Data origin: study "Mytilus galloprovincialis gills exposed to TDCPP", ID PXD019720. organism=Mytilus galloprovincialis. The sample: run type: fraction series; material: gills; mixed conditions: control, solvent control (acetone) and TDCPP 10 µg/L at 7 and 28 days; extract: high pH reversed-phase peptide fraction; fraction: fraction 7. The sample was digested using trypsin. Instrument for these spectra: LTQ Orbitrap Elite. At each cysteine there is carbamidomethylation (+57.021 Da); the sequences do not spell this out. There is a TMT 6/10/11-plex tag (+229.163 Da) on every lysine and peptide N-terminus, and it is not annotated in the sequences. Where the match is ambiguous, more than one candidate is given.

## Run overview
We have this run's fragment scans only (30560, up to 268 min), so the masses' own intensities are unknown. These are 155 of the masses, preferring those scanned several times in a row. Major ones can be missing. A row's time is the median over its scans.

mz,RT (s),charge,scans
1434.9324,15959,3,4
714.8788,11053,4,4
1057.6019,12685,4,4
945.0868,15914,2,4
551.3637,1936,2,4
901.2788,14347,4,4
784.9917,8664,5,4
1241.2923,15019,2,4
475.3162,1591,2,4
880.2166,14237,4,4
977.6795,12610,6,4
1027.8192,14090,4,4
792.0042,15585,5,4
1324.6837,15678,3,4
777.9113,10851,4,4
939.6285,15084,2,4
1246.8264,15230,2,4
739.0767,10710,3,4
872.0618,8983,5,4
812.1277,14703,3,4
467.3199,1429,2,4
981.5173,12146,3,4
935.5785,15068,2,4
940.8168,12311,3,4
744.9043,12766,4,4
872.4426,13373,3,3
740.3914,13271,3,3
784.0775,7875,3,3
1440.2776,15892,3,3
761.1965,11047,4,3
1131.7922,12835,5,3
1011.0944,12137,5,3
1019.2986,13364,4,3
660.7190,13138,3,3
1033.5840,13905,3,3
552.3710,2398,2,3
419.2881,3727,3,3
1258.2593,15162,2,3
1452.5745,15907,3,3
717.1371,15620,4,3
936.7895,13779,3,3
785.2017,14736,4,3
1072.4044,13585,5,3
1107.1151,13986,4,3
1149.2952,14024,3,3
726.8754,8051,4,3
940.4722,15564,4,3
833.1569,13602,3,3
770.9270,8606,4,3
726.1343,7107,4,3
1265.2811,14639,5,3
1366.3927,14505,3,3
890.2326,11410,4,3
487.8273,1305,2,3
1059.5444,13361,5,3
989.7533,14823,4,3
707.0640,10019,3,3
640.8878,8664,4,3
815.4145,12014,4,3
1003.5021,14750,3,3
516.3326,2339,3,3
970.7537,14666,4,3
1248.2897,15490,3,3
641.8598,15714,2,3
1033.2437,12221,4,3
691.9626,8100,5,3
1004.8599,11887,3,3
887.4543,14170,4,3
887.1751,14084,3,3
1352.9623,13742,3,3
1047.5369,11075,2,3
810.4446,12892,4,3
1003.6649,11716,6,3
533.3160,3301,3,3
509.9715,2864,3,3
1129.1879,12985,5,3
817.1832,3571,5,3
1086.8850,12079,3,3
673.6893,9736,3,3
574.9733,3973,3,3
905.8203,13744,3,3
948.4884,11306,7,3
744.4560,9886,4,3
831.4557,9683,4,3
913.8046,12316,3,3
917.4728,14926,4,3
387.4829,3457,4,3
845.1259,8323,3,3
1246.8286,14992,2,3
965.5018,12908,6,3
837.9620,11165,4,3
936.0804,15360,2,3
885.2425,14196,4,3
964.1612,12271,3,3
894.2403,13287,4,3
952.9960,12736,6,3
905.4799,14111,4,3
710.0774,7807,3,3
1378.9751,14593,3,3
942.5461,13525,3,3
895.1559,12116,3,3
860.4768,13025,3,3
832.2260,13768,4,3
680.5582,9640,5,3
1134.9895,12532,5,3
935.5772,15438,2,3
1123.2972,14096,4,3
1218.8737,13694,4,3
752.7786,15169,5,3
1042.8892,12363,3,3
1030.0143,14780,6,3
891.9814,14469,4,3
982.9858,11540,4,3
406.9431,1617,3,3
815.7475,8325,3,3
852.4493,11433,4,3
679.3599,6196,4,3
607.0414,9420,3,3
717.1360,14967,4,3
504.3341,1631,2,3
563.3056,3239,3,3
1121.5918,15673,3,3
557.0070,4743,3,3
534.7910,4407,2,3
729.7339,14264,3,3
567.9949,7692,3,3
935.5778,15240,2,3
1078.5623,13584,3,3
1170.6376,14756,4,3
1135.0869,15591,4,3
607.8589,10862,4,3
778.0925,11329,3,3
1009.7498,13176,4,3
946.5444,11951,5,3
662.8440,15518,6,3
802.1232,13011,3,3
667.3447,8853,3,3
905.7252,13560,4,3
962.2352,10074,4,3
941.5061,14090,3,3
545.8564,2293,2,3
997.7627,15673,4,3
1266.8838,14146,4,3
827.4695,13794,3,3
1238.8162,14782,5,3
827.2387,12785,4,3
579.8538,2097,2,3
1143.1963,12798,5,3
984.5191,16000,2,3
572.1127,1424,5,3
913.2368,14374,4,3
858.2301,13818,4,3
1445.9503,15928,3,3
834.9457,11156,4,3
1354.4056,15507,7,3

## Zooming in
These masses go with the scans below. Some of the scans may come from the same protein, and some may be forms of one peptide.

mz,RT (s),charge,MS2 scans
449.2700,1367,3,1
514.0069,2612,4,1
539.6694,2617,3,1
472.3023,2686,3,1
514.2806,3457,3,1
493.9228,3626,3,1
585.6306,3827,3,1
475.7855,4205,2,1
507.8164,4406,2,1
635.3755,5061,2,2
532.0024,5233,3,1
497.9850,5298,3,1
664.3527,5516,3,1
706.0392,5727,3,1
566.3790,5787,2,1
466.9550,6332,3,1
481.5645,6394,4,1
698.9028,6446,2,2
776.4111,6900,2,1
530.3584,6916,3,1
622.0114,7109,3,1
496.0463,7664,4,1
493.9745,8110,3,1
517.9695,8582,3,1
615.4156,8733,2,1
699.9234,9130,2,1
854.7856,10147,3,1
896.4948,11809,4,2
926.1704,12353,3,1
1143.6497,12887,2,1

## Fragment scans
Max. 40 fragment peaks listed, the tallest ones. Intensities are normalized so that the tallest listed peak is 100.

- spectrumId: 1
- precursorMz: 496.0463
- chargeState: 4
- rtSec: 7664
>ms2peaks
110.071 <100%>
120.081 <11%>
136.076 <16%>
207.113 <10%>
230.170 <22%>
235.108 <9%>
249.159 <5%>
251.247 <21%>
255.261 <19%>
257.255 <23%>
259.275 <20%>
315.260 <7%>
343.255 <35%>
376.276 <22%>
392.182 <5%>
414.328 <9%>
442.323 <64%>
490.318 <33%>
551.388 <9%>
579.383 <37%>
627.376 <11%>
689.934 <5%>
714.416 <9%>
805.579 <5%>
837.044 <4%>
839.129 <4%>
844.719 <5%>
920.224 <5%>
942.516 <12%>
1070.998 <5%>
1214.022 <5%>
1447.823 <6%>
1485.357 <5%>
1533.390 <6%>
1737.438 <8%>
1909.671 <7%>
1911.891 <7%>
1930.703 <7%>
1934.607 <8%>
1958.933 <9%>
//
Call: LVHLAYLDLSHNK (very strong)
Fragment assignments: imm H 110.071; imm Y 136.076; internal AY-CO 207.113; intact tag 230.170; internal AY 235.108; a1 315.260; b1 343.255; y1 376.276; internal YLD 392.182; a2 414.328; b2 442.323; y2 490.318; a3 551.388; b3 579.383; y3 627.376; y4 714.416; y6 942.516

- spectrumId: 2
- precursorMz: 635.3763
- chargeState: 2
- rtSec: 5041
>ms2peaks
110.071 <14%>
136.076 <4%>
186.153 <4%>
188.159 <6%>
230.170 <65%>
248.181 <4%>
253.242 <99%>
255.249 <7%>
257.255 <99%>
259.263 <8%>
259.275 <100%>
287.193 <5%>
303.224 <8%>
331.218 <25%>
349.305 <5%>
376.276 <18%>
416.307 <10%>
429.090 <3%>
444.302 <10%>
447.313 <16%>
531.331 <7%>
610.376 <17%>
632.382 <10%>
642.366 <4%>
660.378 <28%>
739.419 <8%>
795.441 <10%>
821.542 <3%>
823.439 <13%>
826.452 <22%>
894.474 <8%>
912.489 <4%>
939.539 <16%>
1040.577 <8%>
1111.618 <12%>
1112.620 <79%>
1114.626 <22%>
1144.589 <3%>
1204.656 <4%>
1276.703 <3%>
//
Call: TISEYAK (very strong)
Fragment assignments: imm Y 136.076; intact tag 230.170; a1 303.224; b1 331.218; y1 376.276; a2 416.307; b2 444.302; y2 447.313; b3 531.331; y3 610.376; a4 632.382; b4-H2O 642.366; b4 660.378; y4 739.419; a5 795.441; b5 823.439; y5 826.452; b6 894.474; y6 939.539

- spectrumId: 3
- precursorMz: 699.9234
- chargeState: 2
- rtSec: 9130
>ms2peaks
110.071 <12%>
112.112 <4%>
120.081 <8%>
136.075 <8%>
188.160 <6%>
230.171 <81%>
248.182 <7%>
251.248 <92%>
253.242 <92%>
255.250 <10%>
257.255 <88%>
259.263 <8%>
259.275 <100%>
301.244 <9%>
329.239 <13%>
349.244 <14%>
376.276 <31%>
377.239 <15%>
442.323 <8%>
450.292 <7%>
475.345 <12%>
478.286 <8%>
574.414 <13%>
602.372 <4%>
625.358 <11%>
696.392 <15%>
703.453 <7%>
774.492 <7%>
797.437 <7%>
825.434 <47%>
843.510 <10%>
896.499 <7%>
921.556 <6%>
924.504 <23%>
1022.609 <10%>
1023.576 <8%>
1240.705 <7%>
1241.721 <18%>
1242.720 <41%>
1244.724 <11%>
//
Call: FTFAEVVK (very strong)
Fragment assignments: imm F 120.081; intact tag 230.171; a1 349.244; y1 376.276; b1 377.239; a2 450.292; y2 475.345; b2 478.286; y3 574.414; b3 625.358; b4 696.392; y4 703.453; y5 774.492; a5 797.437; b5 825.434; y6 921.556; b6 924.504; y7 1022.609; b7 1023.576

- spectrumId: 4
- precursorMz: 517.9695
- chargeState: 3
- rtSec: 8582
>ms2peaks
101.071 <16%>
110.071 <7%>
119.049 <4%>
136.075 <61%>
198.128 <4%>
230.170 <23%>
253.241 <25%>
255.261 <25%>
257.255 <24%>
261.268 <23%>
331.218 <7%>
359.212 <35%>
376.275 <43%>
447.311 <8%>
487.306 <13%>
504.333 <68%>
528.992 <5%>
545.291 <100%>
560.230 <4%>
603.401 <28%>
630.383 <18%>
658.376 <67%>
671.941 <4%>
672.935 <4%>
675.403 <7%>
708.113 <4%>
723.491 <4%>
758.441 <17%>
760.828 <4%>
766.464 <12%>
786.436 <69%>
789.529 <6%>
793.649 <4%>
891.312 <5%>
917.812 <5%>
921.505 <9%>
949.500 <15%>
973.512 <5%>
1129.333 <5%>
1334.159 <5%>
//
Call: EWIQYVQK (very strong)
Fragment assignments: imm Q 101.071; imm Y 136.075; intact tag 230.170; a1 331.218; b1 359.212; y1 376.275; y2-NH3 487.306; y2 504.333; b2 545.291; y3 603.401; a3 630.383; b3 658.376; a4 758.441; y4 766.464; b4 786.436; a5 921.505; b5 949.500

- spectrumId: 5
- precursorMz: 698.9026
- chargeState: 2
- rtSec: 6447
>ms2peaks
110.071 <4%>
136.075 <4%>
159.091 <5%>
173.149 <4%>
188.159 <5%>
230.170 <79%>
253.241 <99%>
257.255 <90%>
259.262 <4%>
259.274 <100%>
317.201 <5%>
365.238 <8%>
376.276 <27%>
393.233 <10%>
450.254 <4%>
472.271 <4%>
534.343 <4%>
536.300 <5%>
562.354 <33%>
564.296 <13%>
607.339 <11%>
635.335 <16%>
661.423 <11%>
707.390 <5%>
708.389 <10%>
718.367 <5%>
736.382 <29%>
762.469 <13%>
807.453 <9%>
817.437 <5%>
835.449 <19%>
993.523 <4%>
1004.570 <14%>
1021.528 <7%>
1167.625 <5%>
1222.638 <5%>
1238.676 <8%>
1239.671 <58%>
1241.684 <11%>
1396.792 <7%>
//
Call: YGNATVWK (very strong)
Fragment assignments: imm Y 136.075; imm W 159.091; intact tag 230.170; a1 365.238; y1 376.276; b1 393.233; b2 450.254; a3 536.300; y2 562.354; b3 564.296; a4 607.339; b4 635.335; y3 661.423; a5 708.389; b5-H2O 718.367; b5 736.382; y4 762.469; a6 807.453; b6-H2O 817.437; b6 835.449; y7 1004.570; b7 1021.528; parent 1396.792

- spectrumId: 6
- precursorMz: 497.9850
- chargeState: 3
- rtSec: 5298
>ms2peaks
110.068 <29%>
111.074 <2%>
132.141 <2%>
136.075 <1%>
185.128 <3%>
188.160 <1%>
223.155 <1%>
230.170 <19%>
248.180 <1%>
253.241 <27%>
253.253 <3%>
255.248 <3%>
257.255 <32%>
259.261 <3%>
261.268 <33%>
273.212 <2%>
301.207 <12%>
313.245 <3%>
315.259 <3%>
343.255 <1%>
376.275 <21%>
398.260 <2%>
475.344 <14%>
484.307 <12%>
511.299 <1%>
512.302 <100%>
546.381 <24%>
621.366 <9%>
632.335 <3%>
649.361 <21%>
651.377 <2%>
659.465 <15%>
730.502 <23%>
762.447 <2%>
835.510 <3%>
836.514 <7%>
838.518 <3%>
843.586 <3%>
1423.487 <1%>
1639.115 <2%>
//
Call: APNHLALAVK (very strong)
Fragment assignments: internal LA 185.128; intact tag 230.170; a1 273.212; b1 301.207; y1 376.275; b2 398.260; y2 475.344; a3 484.307; b3 512.302; y3 546.381; a4 621.366; b4-NH3 632.335; b4 649.361; y4 659.465; y5 730.502; b5 762.447; y6 843.586

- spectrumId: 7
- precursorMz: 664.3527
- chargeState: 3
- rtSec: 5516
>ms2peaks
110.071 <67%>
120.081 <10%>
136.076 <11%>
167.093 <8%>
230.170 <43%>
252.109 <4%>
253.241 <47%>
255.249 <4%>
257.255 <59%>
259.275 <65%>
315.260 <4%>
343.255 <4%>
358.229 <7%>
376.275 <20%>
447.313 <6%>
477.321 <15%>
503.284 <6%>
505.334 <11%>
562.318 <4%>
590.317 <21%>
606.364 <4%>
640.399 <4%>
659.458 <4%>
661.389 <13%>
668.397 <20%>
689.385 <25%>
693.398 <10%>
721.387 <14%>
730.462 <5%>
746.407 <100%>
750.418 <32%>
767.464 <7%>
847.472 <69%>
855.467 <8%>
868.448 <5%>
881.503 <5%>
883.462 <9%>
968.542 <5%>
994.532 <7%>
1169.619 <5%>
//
Call: ICSVGHNFPGSETK (very strong)
Fragment assignments: imm H 110.071; imm F 120.081; intact tag 230.170; internal HN 252.109; a1 315.260; b1 343.255; y1 376.275; y2 477.321; b2 503.284; a3 562.318; b3 590.317; y3 606.364; a4 661.389; b4 689.385; y4 693.398; b5 746.407; y5 750.418; y6 847.472; a6 855.467; b6 883.462; y7 994.532

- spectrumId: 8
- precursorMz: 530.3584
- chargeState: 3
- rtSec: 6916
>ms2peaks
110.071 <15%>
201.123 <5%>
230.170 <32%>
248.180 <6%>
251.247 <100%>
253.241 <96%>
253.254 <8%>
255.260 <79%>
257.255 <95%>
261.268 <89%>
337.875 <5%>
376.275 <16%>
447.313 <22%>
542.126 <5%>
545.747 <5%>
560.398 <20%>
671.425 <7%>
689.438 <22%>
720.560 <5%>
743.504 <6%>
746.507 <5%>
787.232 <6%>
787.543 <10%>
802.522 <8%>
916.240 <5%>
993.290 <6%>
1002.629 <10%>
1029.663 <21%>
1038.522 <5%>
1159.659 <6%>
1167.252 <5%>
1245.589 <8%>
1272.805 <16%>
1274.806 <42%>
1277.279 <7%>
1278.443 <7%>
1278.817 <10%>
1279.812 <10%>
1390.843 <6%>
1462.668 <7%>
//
Call: KSLIELAK (very strong)
Fragment assignments: intact tag 230.170; y1 376.275; y2 447.313; y3 560.398; y4-H2O 671.425; y4 689.438; b3 787.543; y5 802.522; y7 1002.629; b5 1029.663

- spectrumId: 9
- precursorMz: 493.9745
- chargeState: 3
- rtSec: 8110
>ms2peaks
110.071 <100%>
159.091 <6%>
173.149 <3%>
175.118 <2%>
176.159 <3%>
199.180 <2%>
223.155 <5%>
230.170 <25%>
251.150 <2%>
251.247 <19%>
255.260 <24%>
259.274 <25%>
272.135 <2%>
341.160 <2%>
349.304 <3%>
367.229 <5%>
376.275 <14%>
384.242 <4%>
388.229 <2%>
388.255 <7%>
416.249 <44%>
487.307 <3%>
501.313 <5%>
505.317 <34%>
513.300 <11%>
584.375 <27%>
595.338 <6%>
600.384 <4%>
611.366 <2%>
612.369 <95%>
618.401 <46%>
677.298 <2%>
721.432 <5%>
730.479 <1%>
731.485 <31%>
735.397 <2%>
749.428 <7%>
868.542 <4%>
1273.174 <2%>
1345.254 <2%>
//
Call: WPVHLLEK (very strong)
Fragment assignments: imm H 110.071; imm W 159.091; internal HL-CO 223.155; intact tag 230.170; internal HL 251.150; y1 376.275; a1 388.255; b1 416.249; y2-H2O 487.307; y2 505.317; b2 513.300; a3 584.375; b3 612.369; y3 618.401; a4 721.432; y4 731.485; b4 749.428; y5 868.542
Probable co-eluting peptide: HIDWTVLVNR/3 at m/z 494.62, with y1 175.118; y3 388.229; y4 501.313; b3 595.338; y5 600.384

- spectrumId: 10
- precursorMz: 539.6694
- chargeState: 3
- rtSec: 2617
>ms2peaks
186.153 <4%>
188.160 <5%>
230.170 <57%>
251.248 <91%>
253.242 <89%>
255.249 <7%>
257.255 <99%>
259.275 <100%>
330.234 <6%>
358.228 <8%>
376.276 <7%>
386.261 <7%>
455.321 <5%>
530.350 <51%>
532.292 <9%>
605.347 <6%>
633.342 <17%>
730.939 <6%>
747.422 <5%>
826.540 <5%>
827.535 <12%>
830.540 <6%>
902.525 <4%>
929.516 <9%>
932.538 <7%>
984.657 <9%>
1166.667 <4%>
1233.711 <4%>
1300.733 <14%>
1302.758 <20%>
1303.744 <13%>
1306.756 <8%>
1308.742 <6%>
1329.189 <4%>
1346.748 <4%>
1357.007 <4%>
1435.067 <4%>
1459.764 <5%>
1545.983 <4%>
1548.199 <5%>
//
Call: QSSTPKPGK (strong)
Fragment assignments: intact tag 230.170; a1 330.234; b1 358.228; y1 376.276; y3 530.350; b3 532.292; a4 605.347; b4 633.342; y5 984.657

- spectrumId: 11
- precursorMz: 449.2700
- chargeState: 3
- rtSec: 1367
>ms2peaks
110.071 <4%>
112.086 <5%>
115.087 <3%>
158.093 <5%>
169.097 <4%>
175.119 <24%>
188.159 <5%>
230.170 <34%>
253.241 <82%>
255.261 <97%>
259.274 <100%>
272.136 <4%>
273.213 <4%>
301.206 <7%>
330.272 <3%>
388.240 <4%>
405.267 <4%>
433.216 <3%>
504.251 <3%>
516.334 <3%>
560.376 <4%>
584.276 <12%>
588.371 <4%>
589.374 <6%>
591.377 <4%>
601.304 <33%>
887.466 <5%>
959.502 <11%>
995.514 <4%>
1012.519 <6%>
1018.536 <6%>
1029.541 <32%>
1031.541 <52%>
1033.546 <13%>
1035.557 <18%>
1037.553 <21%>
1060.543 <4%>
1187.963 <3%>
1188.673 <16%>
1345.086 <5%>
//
Call: ASKPASGNR (very strong)
Fragment assignments: imm R-NH3 112.086; y1-NH3 158.093; y1 175.119; intact tag 230.170; y2-NH3 272.136; a1 273.213; b1 301.206; b2 388.240; y4 433.216; y5 504.251; y6-NH3 584.276; y6 601.304

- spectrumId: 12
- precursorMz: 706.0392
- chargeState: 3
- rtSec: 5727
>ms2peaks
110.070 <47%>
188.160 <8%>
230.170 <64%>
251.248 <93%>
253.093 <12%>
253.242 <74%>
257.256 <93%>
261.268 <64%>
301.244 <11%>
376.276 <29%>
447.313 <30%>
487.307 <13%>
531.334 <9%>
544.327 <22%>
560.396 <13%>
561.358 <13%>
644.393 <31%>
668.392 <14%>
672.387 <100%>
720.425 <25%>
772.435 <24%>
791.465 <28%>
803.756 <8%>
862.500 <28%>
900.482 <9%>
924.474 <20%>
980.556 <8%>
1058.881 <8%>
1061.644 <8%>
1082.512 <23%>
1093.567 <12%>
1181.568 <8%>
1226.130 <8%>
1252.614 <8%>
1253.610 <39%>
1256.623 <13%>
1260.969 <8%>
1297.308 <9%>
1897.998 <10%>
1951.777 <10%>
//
Call: SGIGQHDVACAACLAK (very strong)
Fragment assignments: imm H 110.070; intact tag 230.170; y1 376.276; y2 447.313; b3 487.307; b4 544.327; y3 560.396; a5 644.393; b5 672.387; y4 720.425; y5 791.465; y6 862.500; b7 924.474; y8 1093.567

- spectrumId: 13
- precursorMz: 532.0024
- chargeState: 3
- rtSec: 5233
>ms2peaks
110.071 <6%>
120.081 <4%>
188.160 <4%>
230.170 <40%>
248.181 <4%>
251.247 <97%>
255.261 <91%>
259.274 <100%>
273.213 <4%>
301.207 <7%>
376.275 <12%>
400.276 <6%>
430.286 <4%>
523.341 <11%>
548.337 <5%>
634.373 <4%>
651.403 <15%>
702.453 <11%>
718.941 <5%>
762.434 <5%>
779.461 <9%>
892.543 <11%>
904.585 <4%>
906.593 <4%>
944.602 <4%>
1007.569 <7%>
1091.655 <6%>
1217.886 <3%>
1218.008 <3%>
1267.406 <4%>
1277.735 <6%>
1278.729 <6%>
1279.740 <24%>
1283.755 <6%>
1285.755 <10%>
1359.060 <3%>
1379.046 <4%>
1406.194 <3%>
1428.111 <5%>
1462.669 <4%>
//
Call: KDIQQFK (very strong)
Fragment assignments: imm F 120.081; intact tag 230.170; y1 376.275; y2 523.341; y3-NH3 634.373; y3 651.403; b2 702.453; y4-NH3 762.434; y4 779.461; y5 892.543; y6 1007.569

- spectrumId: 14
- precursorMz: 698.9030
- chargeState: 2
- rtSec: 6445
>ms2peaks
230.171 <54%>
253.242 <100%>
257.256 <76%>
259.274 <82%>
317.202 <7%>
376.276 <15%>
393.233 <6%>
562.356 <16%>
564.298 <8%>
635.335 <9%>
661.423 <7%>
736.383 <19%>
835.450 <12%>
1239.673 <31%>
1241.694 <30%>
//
The same precursor as scan 5 and at about the same time. Recurring here: that scan's b1, b3, b4, b5, b6, y1, y2 and y3.
Call: YGNATVWK (very strong)
Fragment assignments: intact tag 230.171; y1 376.276; b1 393.233; y2 562.356; b3 564.298; b4 635.335; y3 661.423; b5 736.383; b6 835.450

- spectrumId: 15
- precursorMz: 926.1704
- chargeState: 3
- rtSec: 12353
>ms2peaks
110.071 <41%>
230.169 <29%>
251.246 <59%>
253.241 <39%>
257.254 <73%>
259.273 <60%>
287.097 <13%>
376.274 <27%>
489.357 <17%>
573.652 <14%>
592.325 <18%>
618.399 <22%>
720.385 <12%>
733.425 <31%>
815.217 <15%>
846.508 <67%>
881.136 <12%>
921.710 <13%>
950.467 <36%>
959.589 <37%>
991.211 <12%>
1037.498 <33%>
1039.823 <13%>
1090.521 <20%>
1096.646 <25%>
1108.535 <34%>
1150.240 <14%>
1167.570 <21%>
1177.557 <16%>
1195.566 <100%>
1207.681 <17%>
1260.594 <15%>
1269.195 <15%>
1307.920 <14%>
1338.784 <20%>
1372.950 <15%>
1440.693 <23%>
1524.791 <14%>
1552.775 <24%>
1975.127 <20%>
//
Call: SFQQTESASPFLQHLIDELK (very strong)
Fragment assignments: imm H 110.071; intact tag 230.169; y1 376.274; y2 489.357; b3 592.325; y3 618.399; b4 720.385; y4 733.425; y5 846.508; b6 950.467; y6 959.589; b7 1037.498; b8-H2O 1090.521; y7 1096.646; b8 1108.535; a9 1167.570; b9-H2O 1177.557; b9 1195.566; y8-NH3 1207.681; b12 1552.775

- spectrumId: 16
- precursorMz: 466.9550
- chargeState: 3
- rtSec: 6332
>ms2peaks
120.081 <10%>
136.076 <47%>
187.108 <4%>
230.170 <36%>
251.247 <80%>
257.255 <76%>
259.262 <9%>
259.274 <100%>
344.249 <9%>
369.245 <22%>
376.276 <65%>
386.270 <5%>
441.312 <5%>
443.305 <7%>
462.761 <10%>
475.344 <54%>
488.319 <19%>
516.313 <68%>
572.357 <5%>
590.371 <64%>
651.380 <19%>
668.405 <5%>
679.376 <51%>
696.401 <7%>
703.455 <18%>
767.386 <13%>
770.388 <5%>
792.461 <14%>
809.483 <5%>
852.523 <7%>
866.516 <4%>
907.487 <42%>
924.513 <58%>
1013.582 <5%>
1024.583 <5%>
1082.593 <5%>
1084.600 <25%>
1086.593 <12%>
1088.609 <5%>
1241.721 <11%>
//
Call: RFYLDVK (very strong)
Fragment assignments: imm F 120.081; imm Y 136.076; intact tag 230.170; y1 376.276; b1 386.270; b5²⁺ 462.761; y2 475.344; b2-NH3 516.313; y3-H2O 572.357; y3 590.371; a3 668.405; b3-NH3 679.376; b3 696.401; y4 703.455; b4-NH3 792.461; b4 809.483; y5 866.516; b5-NH3 907.487; b5 924.513; y6 1013.582

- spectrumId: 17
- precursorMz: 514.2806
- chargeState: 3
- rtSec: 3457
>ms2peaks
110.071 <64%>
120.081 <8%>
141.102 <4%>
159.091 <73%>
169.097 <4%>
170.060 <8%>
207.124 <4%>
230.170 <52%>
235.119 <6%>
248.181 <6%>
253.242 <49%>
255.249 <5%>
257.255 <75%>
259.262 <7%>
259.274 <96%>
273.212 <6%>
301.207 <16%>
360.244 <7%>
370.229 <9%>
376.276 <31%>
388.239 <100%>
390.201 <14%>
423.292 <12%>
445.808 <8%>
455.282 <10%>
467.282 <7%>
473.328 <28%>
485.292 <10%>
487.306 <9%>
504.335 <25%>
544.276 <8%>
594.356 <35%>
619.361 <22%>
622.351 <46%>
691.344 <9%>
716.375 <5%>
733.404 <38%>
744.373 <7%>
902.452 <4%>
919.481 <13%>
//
Call: ASPHWNDQK (very strong)
Fragment assignments: imm H 110.071; imm W 159.091; internal PH-CO 207.124; intact tag 230.170; internal PH 235.119; a1 273.212; b1 301.207; a2 360.244; b2-H2O 370.229; y1 376.276; b2 388.239; b3-H2O 467.282; b3 485.292; y2-NH3 487.306; y2 504.335; a4 594.356; y3 619.361; b4 622.351; y4-NH3 716.375; y4 733.404; y5-NH3 902.452; y5 919.481

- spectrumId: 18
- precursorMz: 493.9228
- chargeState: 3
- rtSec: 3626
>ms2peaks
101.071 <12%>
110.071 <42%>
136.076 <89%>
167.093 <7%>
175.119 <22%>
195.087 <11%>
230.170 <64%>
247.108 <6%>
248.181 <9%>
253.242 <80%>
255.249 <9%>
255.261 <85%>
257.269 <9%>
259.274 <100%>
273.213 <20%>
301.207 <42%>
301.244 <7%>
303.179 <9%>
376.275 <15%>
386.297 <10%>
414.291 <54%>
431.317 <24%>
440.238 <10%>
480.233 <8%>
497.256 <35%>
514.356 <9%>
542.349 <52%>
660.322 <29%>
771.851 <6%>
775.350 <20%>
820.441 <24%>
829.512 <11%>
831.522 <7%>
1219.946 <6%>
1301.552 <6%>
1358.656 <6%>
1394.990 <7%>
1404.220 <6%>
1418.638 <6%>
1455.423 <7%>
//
Call: ALQYDYGHQR (very strong)
Fragment assignments: imm Q 101.071; imm H 110.071; imm Y 136.076; internal GH-CO 167.093; y1 175.119; internal GH 195.087; intact tag 230.170; a1 273.213; b1 301.207; y2 303.179; a2 386.297; b2 414.291; y3 440.238; y4-NH3 480.233; y4 497.256; a3 514.356; b3 542.349; y5 660.322; y6 775.350; b5 820.441

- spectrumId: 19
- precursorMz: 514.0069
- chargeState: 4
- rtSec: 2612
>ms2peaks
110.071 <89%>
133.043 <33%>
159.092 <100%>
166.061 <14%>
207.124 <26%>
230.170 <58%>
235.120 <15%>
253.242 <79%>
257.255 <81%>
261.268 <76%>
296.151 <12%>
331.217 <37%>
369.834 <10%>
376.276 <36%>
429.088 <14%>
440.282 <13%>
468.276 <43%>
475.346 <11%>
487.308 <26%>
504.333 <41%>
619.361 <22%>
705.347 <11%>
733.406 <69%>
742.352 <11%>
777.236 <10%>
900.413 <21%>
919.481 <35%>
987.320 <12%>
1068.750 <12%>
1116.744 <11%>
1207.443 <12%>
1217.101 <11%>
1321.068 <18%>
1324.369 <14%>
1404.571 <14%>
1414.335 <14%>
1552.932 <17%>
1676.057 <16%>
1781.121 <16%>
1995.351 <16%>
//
Against scan 17, the neutral mass is about 512.18 Da heavier. The peaks in common include scan 17's y1, y2, y3, y4 and y5. Shifted by that mass: that scan's b2 to 900.413 (b6 here).
Call: THCNASPHWNDQK (very strong)
Fragment assignments: imm H 110.071; imm C(cam) 133.043; imm W 159.092; internal PH-CO 207.124; intact tag 230.170; internal PH 235.120; b1 331.217; y1 376.276; a2 440.282; b2 468.276; y2-NH3 487.308; y2 504.333; y3 619.361; y4 733.406; b4 742.352; b6 900.413; y5 919.481

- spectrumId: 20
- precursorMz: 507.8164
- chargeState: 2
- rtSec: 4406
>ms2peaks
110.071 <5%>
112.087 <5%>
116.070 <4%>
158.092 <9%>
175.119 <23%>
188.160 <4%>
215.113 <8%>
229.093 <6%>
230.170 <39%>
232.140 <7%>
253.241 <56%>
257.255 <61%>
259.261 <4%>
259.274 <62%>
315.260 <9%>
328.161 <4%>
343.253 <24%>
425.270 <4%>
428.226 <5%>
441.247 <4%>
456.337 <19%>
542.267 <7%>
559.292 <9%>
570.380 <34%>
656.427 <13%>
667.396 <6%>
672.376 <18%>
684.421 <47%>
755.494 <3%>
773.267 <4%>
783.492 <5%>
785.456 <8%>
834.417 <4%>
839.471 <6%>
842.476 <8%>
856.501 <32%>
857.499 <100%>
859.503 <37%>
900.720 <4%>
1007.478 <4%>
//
Call: LINNVGR (strong)
Fragment assignments: imm R-NH3 112.087; y1-NH3 158.092; y1 175.119; y2-NH3 215.113; intact tag 230.170; y2 232.140; a1 315.260; internal NNV 328.161; b1 343.253; y4-NH3 428.226; internal INNV 441.247; b2 456.337; y5-NH3 542.267; y5 559.292; b3 570.380; a4 656.427; b4-NH3 667.396; y6 672.376; b4 684.421; a5 755.494; b5 783.492

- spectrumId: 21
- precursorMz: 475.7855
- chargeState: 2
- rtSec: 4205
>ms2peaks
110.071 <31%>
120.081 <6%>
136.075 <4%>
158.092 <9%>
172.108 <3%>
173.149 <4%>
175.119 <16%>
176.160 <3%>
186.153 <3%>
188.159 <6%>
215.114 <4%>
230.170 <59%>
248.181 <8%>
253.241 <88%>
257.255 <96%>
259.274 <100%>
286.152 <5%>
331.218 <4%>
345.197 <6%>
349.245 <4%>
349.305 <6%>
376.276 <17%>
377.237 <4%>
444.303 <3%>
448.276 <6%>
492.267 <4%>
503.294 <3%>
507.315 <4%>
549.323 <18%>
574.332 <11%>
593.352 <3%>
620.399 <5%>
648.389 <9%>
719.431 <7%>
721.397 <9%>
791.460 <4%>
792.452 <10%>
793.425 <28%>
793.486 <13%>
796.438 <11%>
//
Call: FATVAGR (strong)
Fragment assignments: imm F 120.081; y1-NH3 158.092; y1 175.119; y2-NH3 215.114; intact tag 230.170; y3-NH3 286.152; a1 349.245; b1 377.237; b2 448.276; y5 503.294; b3 549.323; y6 574.332; a4 620.399; b4 648.389; b5 719.431

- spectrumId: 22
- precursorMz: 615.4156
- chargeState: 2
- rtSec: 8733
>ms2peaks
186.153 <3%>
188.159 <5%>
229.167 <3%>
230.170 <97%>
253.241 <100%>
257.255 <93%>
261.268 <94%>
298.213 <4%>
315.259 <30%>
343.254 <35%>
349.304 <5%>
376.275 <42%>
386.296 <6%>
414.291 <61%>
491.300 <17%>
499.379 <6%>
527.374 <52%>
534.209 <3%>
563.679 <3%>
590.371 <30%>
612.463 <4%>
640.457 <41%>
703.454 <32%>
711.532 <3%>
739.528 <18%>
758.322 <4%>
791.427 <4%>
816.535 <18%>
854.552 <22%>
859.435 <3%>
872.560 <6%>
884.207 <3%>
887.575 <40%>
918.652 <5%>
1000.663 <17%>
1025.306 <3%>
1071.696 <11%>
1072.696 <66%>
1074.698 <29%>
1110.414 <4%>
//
Call: LAILVDK (very strong)
Fragment assignments: intact tag 230.170; internal AIL 298.213; a1 315.259; b1 343.254; y1 376.275; a2 386.296; b2 414.291; y2 491.300; a3 499.379; b3 527.374; y3 590.371; a4 612.463; b4 640.457; y4 703.454; a5 711.532; b5 739.528; y5 816.535; b6 854.552; y6 887.575

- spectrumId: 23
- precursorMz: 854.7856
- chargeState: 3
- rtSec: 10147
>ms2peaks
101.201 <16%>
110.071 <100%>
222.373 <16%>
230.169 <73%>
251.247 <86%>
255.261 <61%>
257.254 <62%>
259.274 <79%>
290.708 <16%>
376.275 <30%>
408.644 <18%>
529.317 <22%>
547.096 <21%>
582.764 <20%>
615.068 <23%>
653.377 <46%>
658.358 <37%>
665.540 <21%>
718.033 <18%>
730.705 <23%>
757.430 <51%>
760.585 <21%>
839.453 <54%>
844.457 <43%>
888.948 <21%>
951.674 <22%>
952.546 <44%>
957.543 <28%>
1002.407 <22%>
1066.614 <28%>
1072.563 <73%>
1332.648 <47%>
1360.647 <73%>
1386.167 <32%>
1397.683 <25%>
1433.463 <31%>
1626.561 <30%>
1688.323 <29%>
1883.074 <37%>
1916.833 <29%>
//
Call: IADEVSIDCQHLLWNYK (very strong)
Fragment assignments: imm H 110.071; intact tag 230.169; y1 376.275; b3 529.317; y3 653.377; b4 658.358; b5 757.430; y4 839.453; b6 844.457; y5 952.546; b7 957.543; b8 1072.563; b10 1360.647

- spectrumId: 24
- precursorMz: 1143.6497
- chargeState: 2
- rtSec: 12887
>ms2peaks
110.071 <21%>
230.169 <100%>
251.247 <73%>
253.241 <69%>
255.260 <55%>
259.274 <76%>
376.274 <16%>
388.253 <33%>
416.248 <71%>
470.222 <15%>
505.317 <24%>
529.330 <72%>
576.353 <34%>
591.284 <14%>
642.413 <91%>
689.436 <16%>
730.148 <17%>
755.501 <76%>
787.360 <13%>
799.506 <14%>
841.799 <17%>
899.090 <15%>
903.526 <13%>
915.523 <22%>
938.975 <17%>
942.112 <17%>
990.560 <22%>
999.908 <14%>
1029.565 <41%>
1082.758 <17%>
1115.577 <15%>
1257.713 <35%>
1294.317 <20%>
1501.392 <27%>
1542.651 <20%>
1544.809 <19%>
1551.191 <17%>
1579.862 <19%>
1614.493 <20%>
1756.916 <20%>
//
Call: WLLLCNPGLSDVIAEK (very strong)
Fragment assignments: intact tag 230.169; y1 376.274; a1 388.253; b1 416.248; internal PGLSD 470.222; y2 505.317; b2 529.330; y3 576.353; b3 642.413; y4 689.436; b4 755.501; y6 903.526; b5 915.523; y7 990.560; b6 1029.565; y10 1257.713; b12-H2O 1579.862

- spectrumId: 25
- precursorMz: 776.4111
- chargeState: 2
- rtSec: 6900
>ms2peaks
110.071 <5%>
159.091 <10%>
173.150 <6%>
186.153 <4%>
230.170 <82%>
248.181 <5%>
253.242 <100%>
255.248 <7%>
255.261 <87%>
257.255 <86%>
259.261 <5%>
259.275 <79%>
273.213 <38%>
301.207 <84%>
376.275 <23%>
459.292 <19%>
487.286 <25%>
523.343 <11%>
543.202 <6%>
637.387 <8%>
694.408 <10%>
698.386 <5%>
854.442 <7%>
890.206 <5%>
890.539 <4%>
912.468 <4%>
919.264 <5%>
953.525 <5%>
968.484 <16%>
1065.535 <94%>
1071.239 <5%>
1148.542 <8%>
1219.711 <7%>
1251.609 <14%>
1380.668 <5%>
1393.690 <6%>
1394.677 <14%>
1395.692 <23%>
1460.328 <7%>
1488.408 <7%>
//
Call: AWPGGCGNFK (very strong)
Fragment assignments: imm W 159.091; intact tag 230.170; a1 273.213; b1 301.207; y1 376.275; a2 459.292; b2 487.286; y2 523.343; internal PGGCGN 543.202; y3 637.387; y4 694.408; b5 698.386; y5 854.442; y7 968.484; y8 1065.535; y9 1251.609

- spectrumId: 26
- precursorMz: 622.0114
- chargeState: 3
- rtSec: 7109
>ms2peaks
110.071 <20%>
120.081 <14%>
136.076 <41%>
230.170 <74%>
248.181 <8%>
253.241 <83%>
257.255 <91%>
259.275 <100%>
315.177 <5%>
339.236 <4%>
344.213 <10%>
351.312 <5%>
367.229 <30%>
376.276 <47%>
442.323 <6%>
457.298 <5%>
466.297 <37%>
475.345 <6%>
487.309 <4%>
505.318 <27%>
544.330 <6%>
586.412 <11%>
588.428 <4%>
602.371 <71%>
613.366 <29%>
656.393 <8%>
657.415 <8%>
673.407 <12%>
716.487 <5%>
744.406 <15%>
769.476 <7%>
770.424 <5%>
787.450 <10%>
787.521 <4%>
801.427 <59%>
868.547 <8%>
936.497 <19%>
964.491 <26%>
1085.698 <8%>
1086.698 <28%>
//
Call: HVFMGYLNAPEK (very strong)
Fragment assignments: imm H 110.071; imm F 120.081; imm Y 136.076; intact tag 230.170; a1 339.236; b1 367.229; y1 376.276; b2 466.297; y2-H2O 487.309; y2 505.318; y3 602.371; b3 613.366; y4 673.407; b4 744.406; y5-NH3 770.424; y5 787.450; b5 801.427; a6 936.497; b6 964.491

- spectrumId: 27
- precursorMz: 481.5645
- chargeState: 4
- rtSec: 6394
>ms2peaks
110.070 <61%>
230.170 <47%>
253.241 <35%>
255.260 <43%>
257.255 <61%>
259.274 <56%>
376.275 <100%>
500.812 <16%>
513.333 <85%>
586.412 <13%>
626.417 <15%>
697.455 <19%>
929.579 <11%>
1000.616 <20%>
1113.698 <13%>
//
Call: KVNEAILALHK (very strong)
Fragment assignments: imm H 110.070; intact tag 230.170; y1 376.275; b5²⁺ 500.812; y2 513.333; y3 626.417; y4 697.455; b4 929.579; b5 1000.616; b6 1113.698

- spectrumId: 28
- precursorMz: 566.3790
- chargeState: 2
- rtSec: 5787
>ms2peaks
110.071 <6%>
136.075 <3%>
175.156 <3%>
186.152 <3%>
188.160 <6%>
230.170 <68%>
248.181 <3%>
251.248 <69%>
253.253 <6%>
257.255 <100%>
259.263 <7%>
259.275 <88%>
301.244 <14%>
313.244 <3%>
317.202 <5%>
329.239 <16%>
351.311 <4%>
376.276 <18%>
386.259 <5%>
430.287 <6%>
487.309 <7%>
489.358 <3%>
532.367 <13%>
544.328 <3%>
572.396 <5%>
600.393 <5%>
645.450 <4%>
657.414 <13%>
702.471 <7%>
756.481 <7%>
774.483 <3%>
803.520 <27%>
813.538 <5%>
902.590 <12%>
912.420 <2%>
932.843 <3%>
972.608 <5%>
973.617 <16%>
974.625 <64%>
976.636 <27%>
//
Call: VTGLGVK (very strong)
Fragment assignments: intact tag 230.170; a1 301.244; b1 329.239; y1 376.276; b2 430.287; b3 487.309; y3 532.367; a4 572.396; b4 600.393; y4 645.450; b5 657.414; y5 702.471; b6 756.481; y6 803.520

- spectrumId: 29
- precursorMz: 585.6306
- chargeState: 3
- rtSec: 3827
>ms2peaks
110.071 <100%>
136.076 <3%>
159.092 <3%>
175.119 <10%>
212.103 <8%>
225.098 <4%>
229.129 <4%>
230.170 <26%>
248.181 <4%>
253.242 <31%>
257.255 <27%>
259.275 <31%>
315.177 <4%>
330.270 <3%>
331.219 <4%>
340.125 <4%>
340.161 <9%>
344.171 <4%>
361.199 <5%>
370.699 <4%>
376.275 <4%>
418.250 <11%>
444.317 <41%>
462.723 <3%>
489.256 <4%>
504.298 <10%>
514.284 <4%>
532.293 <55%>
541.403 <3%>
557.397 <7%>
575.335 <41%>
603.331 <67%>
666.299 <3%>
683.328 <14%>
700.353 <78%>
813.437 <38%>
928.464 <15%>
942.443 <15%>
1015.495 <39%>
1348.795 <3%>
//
Call: TSNAHSDIPNQWR (very strong)
Fragment assignments: imm H 110.071; imm W 159.092; y1 175.119; internal PN 212.103; internal HS 225.098; intact tag 230.170; b1 331.219; internal HSD 340.125; internal PNQ 340.161; y2-NH3 344.171; y2 361.199; b5²⁺ 370.699; b2 418.250; b7-H2O²⁺ 462.723; y3 489.256; a3 504.298; b3-H2O 514.284; b3 532.293; a4 575.335; b4 603.331; y5-NH3 683.328; y5 700.353; y6 813.437; y7 928.464; b7 942.443; y8 1015.495

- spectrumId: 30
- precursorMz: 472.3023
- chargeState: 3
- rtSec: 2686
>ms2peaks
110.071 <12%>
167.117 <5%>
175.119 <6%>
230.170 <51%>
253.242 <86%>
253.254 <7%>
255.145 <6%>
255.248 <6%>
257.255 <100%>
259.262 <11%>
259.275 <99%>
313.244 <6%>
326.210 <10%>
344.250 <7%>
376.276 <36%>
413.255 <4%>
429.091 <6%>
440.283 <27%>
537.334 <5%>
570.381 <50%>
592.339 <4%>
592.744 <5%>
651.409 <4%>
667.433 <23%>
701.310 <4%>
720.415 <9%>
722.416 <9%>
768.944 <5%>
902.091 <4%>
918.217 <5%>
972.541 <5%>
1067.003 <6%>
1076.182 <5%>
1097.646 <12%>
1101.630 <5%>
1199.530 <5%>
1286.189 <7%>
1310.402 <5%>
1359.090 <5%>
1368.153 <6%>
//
Call: RAPPPPPPK (moderate)
Fragment assignments: intact tag 230.170; b4²⁺ 326.210; y1 376.276; b2-NH3 440.283; b3-NH3 537.334; y3 570.381; b4 651.409; y4 667.433

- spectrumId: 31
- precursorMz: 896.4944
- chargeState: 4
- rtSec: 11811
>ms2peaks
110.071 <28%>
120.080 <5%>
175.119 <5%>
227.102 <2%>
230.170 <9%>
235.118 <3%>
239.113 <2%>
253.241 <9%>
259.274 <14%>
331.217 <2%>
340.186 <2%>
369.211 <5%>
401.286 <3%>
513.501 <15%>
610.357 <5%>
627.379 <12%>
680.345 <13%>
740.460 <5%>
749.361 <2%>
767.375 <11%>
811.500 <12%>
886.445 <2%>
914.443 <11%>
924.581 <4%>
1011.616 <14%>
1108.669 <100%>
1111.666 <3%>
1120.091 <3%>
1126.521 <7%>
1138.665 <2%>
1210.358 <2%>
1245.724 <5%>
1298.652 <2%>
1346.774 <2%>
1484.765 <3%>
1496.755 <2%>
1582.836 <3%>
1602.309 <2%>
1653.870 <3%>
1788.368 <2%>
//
Call: TSFDSFPDKVAIQLNDTHPSLAIPELLR (very strong)
Fragment assignments: imm H 110.071; imm F 120.080; y1 175.119; internal PE 227.102; intact tag 230.170; internal HP 235.118; internal TH 239.113; b1 331.217; internal IPE 340.186; internal PSLA 369.211; y3 401.286; y5-NH3 610.357; y5 627.379; b4 680.345; y6 740.460; b5-H2O 749.361; b5 767.375; y7 811.500; a6 886.445; b6 914.443; y8 924.581; y9 1011.616; y10 1108.669; b8 1126.521; y11 1245.724; y12 1346.774; b10 1582.836; b11 1653.870

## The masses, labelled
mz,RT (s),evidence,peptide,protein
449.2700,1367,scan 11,ASKPASGNR,WAS/WASL-interacting protein (A0A8B6C2K3)
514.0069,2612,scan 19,THCNASPHWNDQK,Golgi apparatus protein 1 (A0A8B6HJY5)
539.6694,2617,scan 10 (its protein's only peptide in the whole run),QSSTPKPGK,CAP-Gly domain-containing protein (A0A8B6E8G8) (rests on one peptide)
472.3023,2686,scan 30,RAPPPPPPK (uncertain),"WAS/WASL-interacting protein (A0A8B6C2K3), if the peptide is right"
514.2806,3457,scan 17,ASPHWNDQK,Golgi apparatus protein 1 (A0A8B6HJY5)
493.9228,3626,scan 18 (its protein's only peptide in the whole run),ALQYDYGHQR,Uncharacterized protein (A0A8B6BUP0) (rests on one peptide)
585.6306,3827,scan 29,TSNAHSDIPNQWR,WAS/WASL-interacting protein (A0A8B6C2K3)
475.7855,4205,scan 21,FATVAGR,WAS/WASL-interacting protein (A0A8B6C2K3)
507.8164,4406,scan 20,LINNVGR,"Alpha-1,4 glucan phosphorylase (A0A8B6CW94)"
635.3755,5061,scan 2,TISEYAK,"Alpha-1,4 glucan phosphorylase (A0A8B6CW94)"
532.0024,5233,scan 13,KDIQQFK,Golgi apparatus protein 1 (A0A8B6HJY5)
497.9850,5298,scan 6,APNHLALAVK,long-chain-fatty-acid--CoA ligase (A0A8B6BSQ7)
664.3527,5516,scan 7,ICSVGHNFPGSETK,long-chain-fatty-acid--CoA ligase (A0A8B6BSQ7)
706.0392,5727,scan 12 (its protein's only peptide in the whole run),SGIGQHDVACAACLAK,Uncharacterized protein (A0A8B6GGP4) (rests on one peptide)
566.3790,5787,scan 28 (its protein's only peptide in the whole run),VTGLGVK,Regucalcin (A0A8B6FUY4) (rests on one peptide)
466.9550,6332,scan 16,RFYLDVK,a variant or close relative of Uncharacterized protein (A0A8B6GBU1)
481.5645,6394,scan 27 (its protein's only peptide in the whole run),KVNEAILALHK,Ferritin (A0A8B6CCH6) (rests on one peptide)
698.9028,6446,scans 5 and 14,YGNATVWK,Serine/threonine-protein phosphatase (A0A8B6HGT0)
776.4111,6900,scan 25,AWPGGCGNFK,Branched-chain-amino-acid aminotransferase (A0A8B6BGF5)
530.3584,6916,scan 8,KSLIELAK,Branched-chain-amino-acid aminotransferase (A0A8B6BGF5)
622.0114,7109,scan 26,HVFMGYLNAPEK,long-chain-fatty-acid--CoA ligase (A0A8B6BSQ7)
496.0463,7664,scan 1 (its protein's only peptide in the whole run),LVHLAYLDLSHNK,poly(A)-specific ribonuclease (A0A8B6DQV4) (rests on one peptide)
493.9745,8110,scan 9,WPVHLLEK,"Alpha-1,4 glucan phosphorylase (A0A8B6CW94)"
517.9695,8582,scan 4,EWIQYVQK,Reticulocalbin-3 (A0A8B6GTM1)
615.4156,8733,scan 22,LAILVDK,Reticulocalbin-3 (A0A8B6GTM1)
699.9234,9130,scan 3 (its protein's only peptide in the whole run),FTFAEVVK,Costars domain-containing protein (A0A8B6CYP4) (rests on one peptide)
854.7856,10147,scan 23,IADEVSIDCQHLLWNYK,Golgi apparatus protein 1 (A0A8B6HJY5)
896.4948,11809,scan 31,TSFDSFPDKVAIQLNDTHPSLAIPELLR,"Alpha-1,4 glucan phosphorylase (A0A8B6CW94)"
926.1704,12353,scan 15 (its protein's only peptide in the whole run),SFQQTESASPFLQHLIDELK,a variant or close relative of Caspase family p20 domain-containing protein (A0A8B6H770) (rests on one peptide)
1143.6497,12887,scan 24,WLLLCNPGLSDVIAEK,"Alpha-1,4 glucan phosphorylase (A0A8B6CW94)"

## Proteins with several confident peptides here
- Scans 2, 9, 20, 24 and 31: 5 peptides of Alpha-1,4 glucan phosphorylase (MGAL_10B047227, A0A8B6CW94). These scans cover residues 326-353, 389-396, 493-508, 624-630 and 818-824 of its 855 residues.
- Scans 4 and 22: 2 peptides of Reticulocalbin-3 (MGAL_10B092212B, A0A8B6GTM1). These scans cover residues 79-85 and 101-108 of its 320 residues.
- Scans 6, 7 and 26: 3 peptides of long-chain-fatty-acid--CoA ligase (MGAL_10B048638, A0A8B6BSQ7). These scans cover residues 268-277, 642-655 and 673-684 of its 874 residues.
- Scans 8 and 25: 2 peptides of Branched-chain-amino-acid aminotransferase (MGAL_10B058119, A0A8B6BGF5). These scans cover residues 219-228 and 298-305 of its 392 residues.
- Scans 11, 21 and 29: 3 peptides of WAS/WASL-interacting protein (MGAL_10B034013, A0A8B6C2K3). These scans cover residues 25-33 and 85-104 of its 533 residues. Scan 30 may belong here too.
- Scans 13, 17, 19 and 23: 4 peptides of Golgi apparatus protein 1 (MGAL_10B091160, A0A8B6HJY5). These scans cover residues 147-163, 370-376 and 575-587 of its 1202 residues.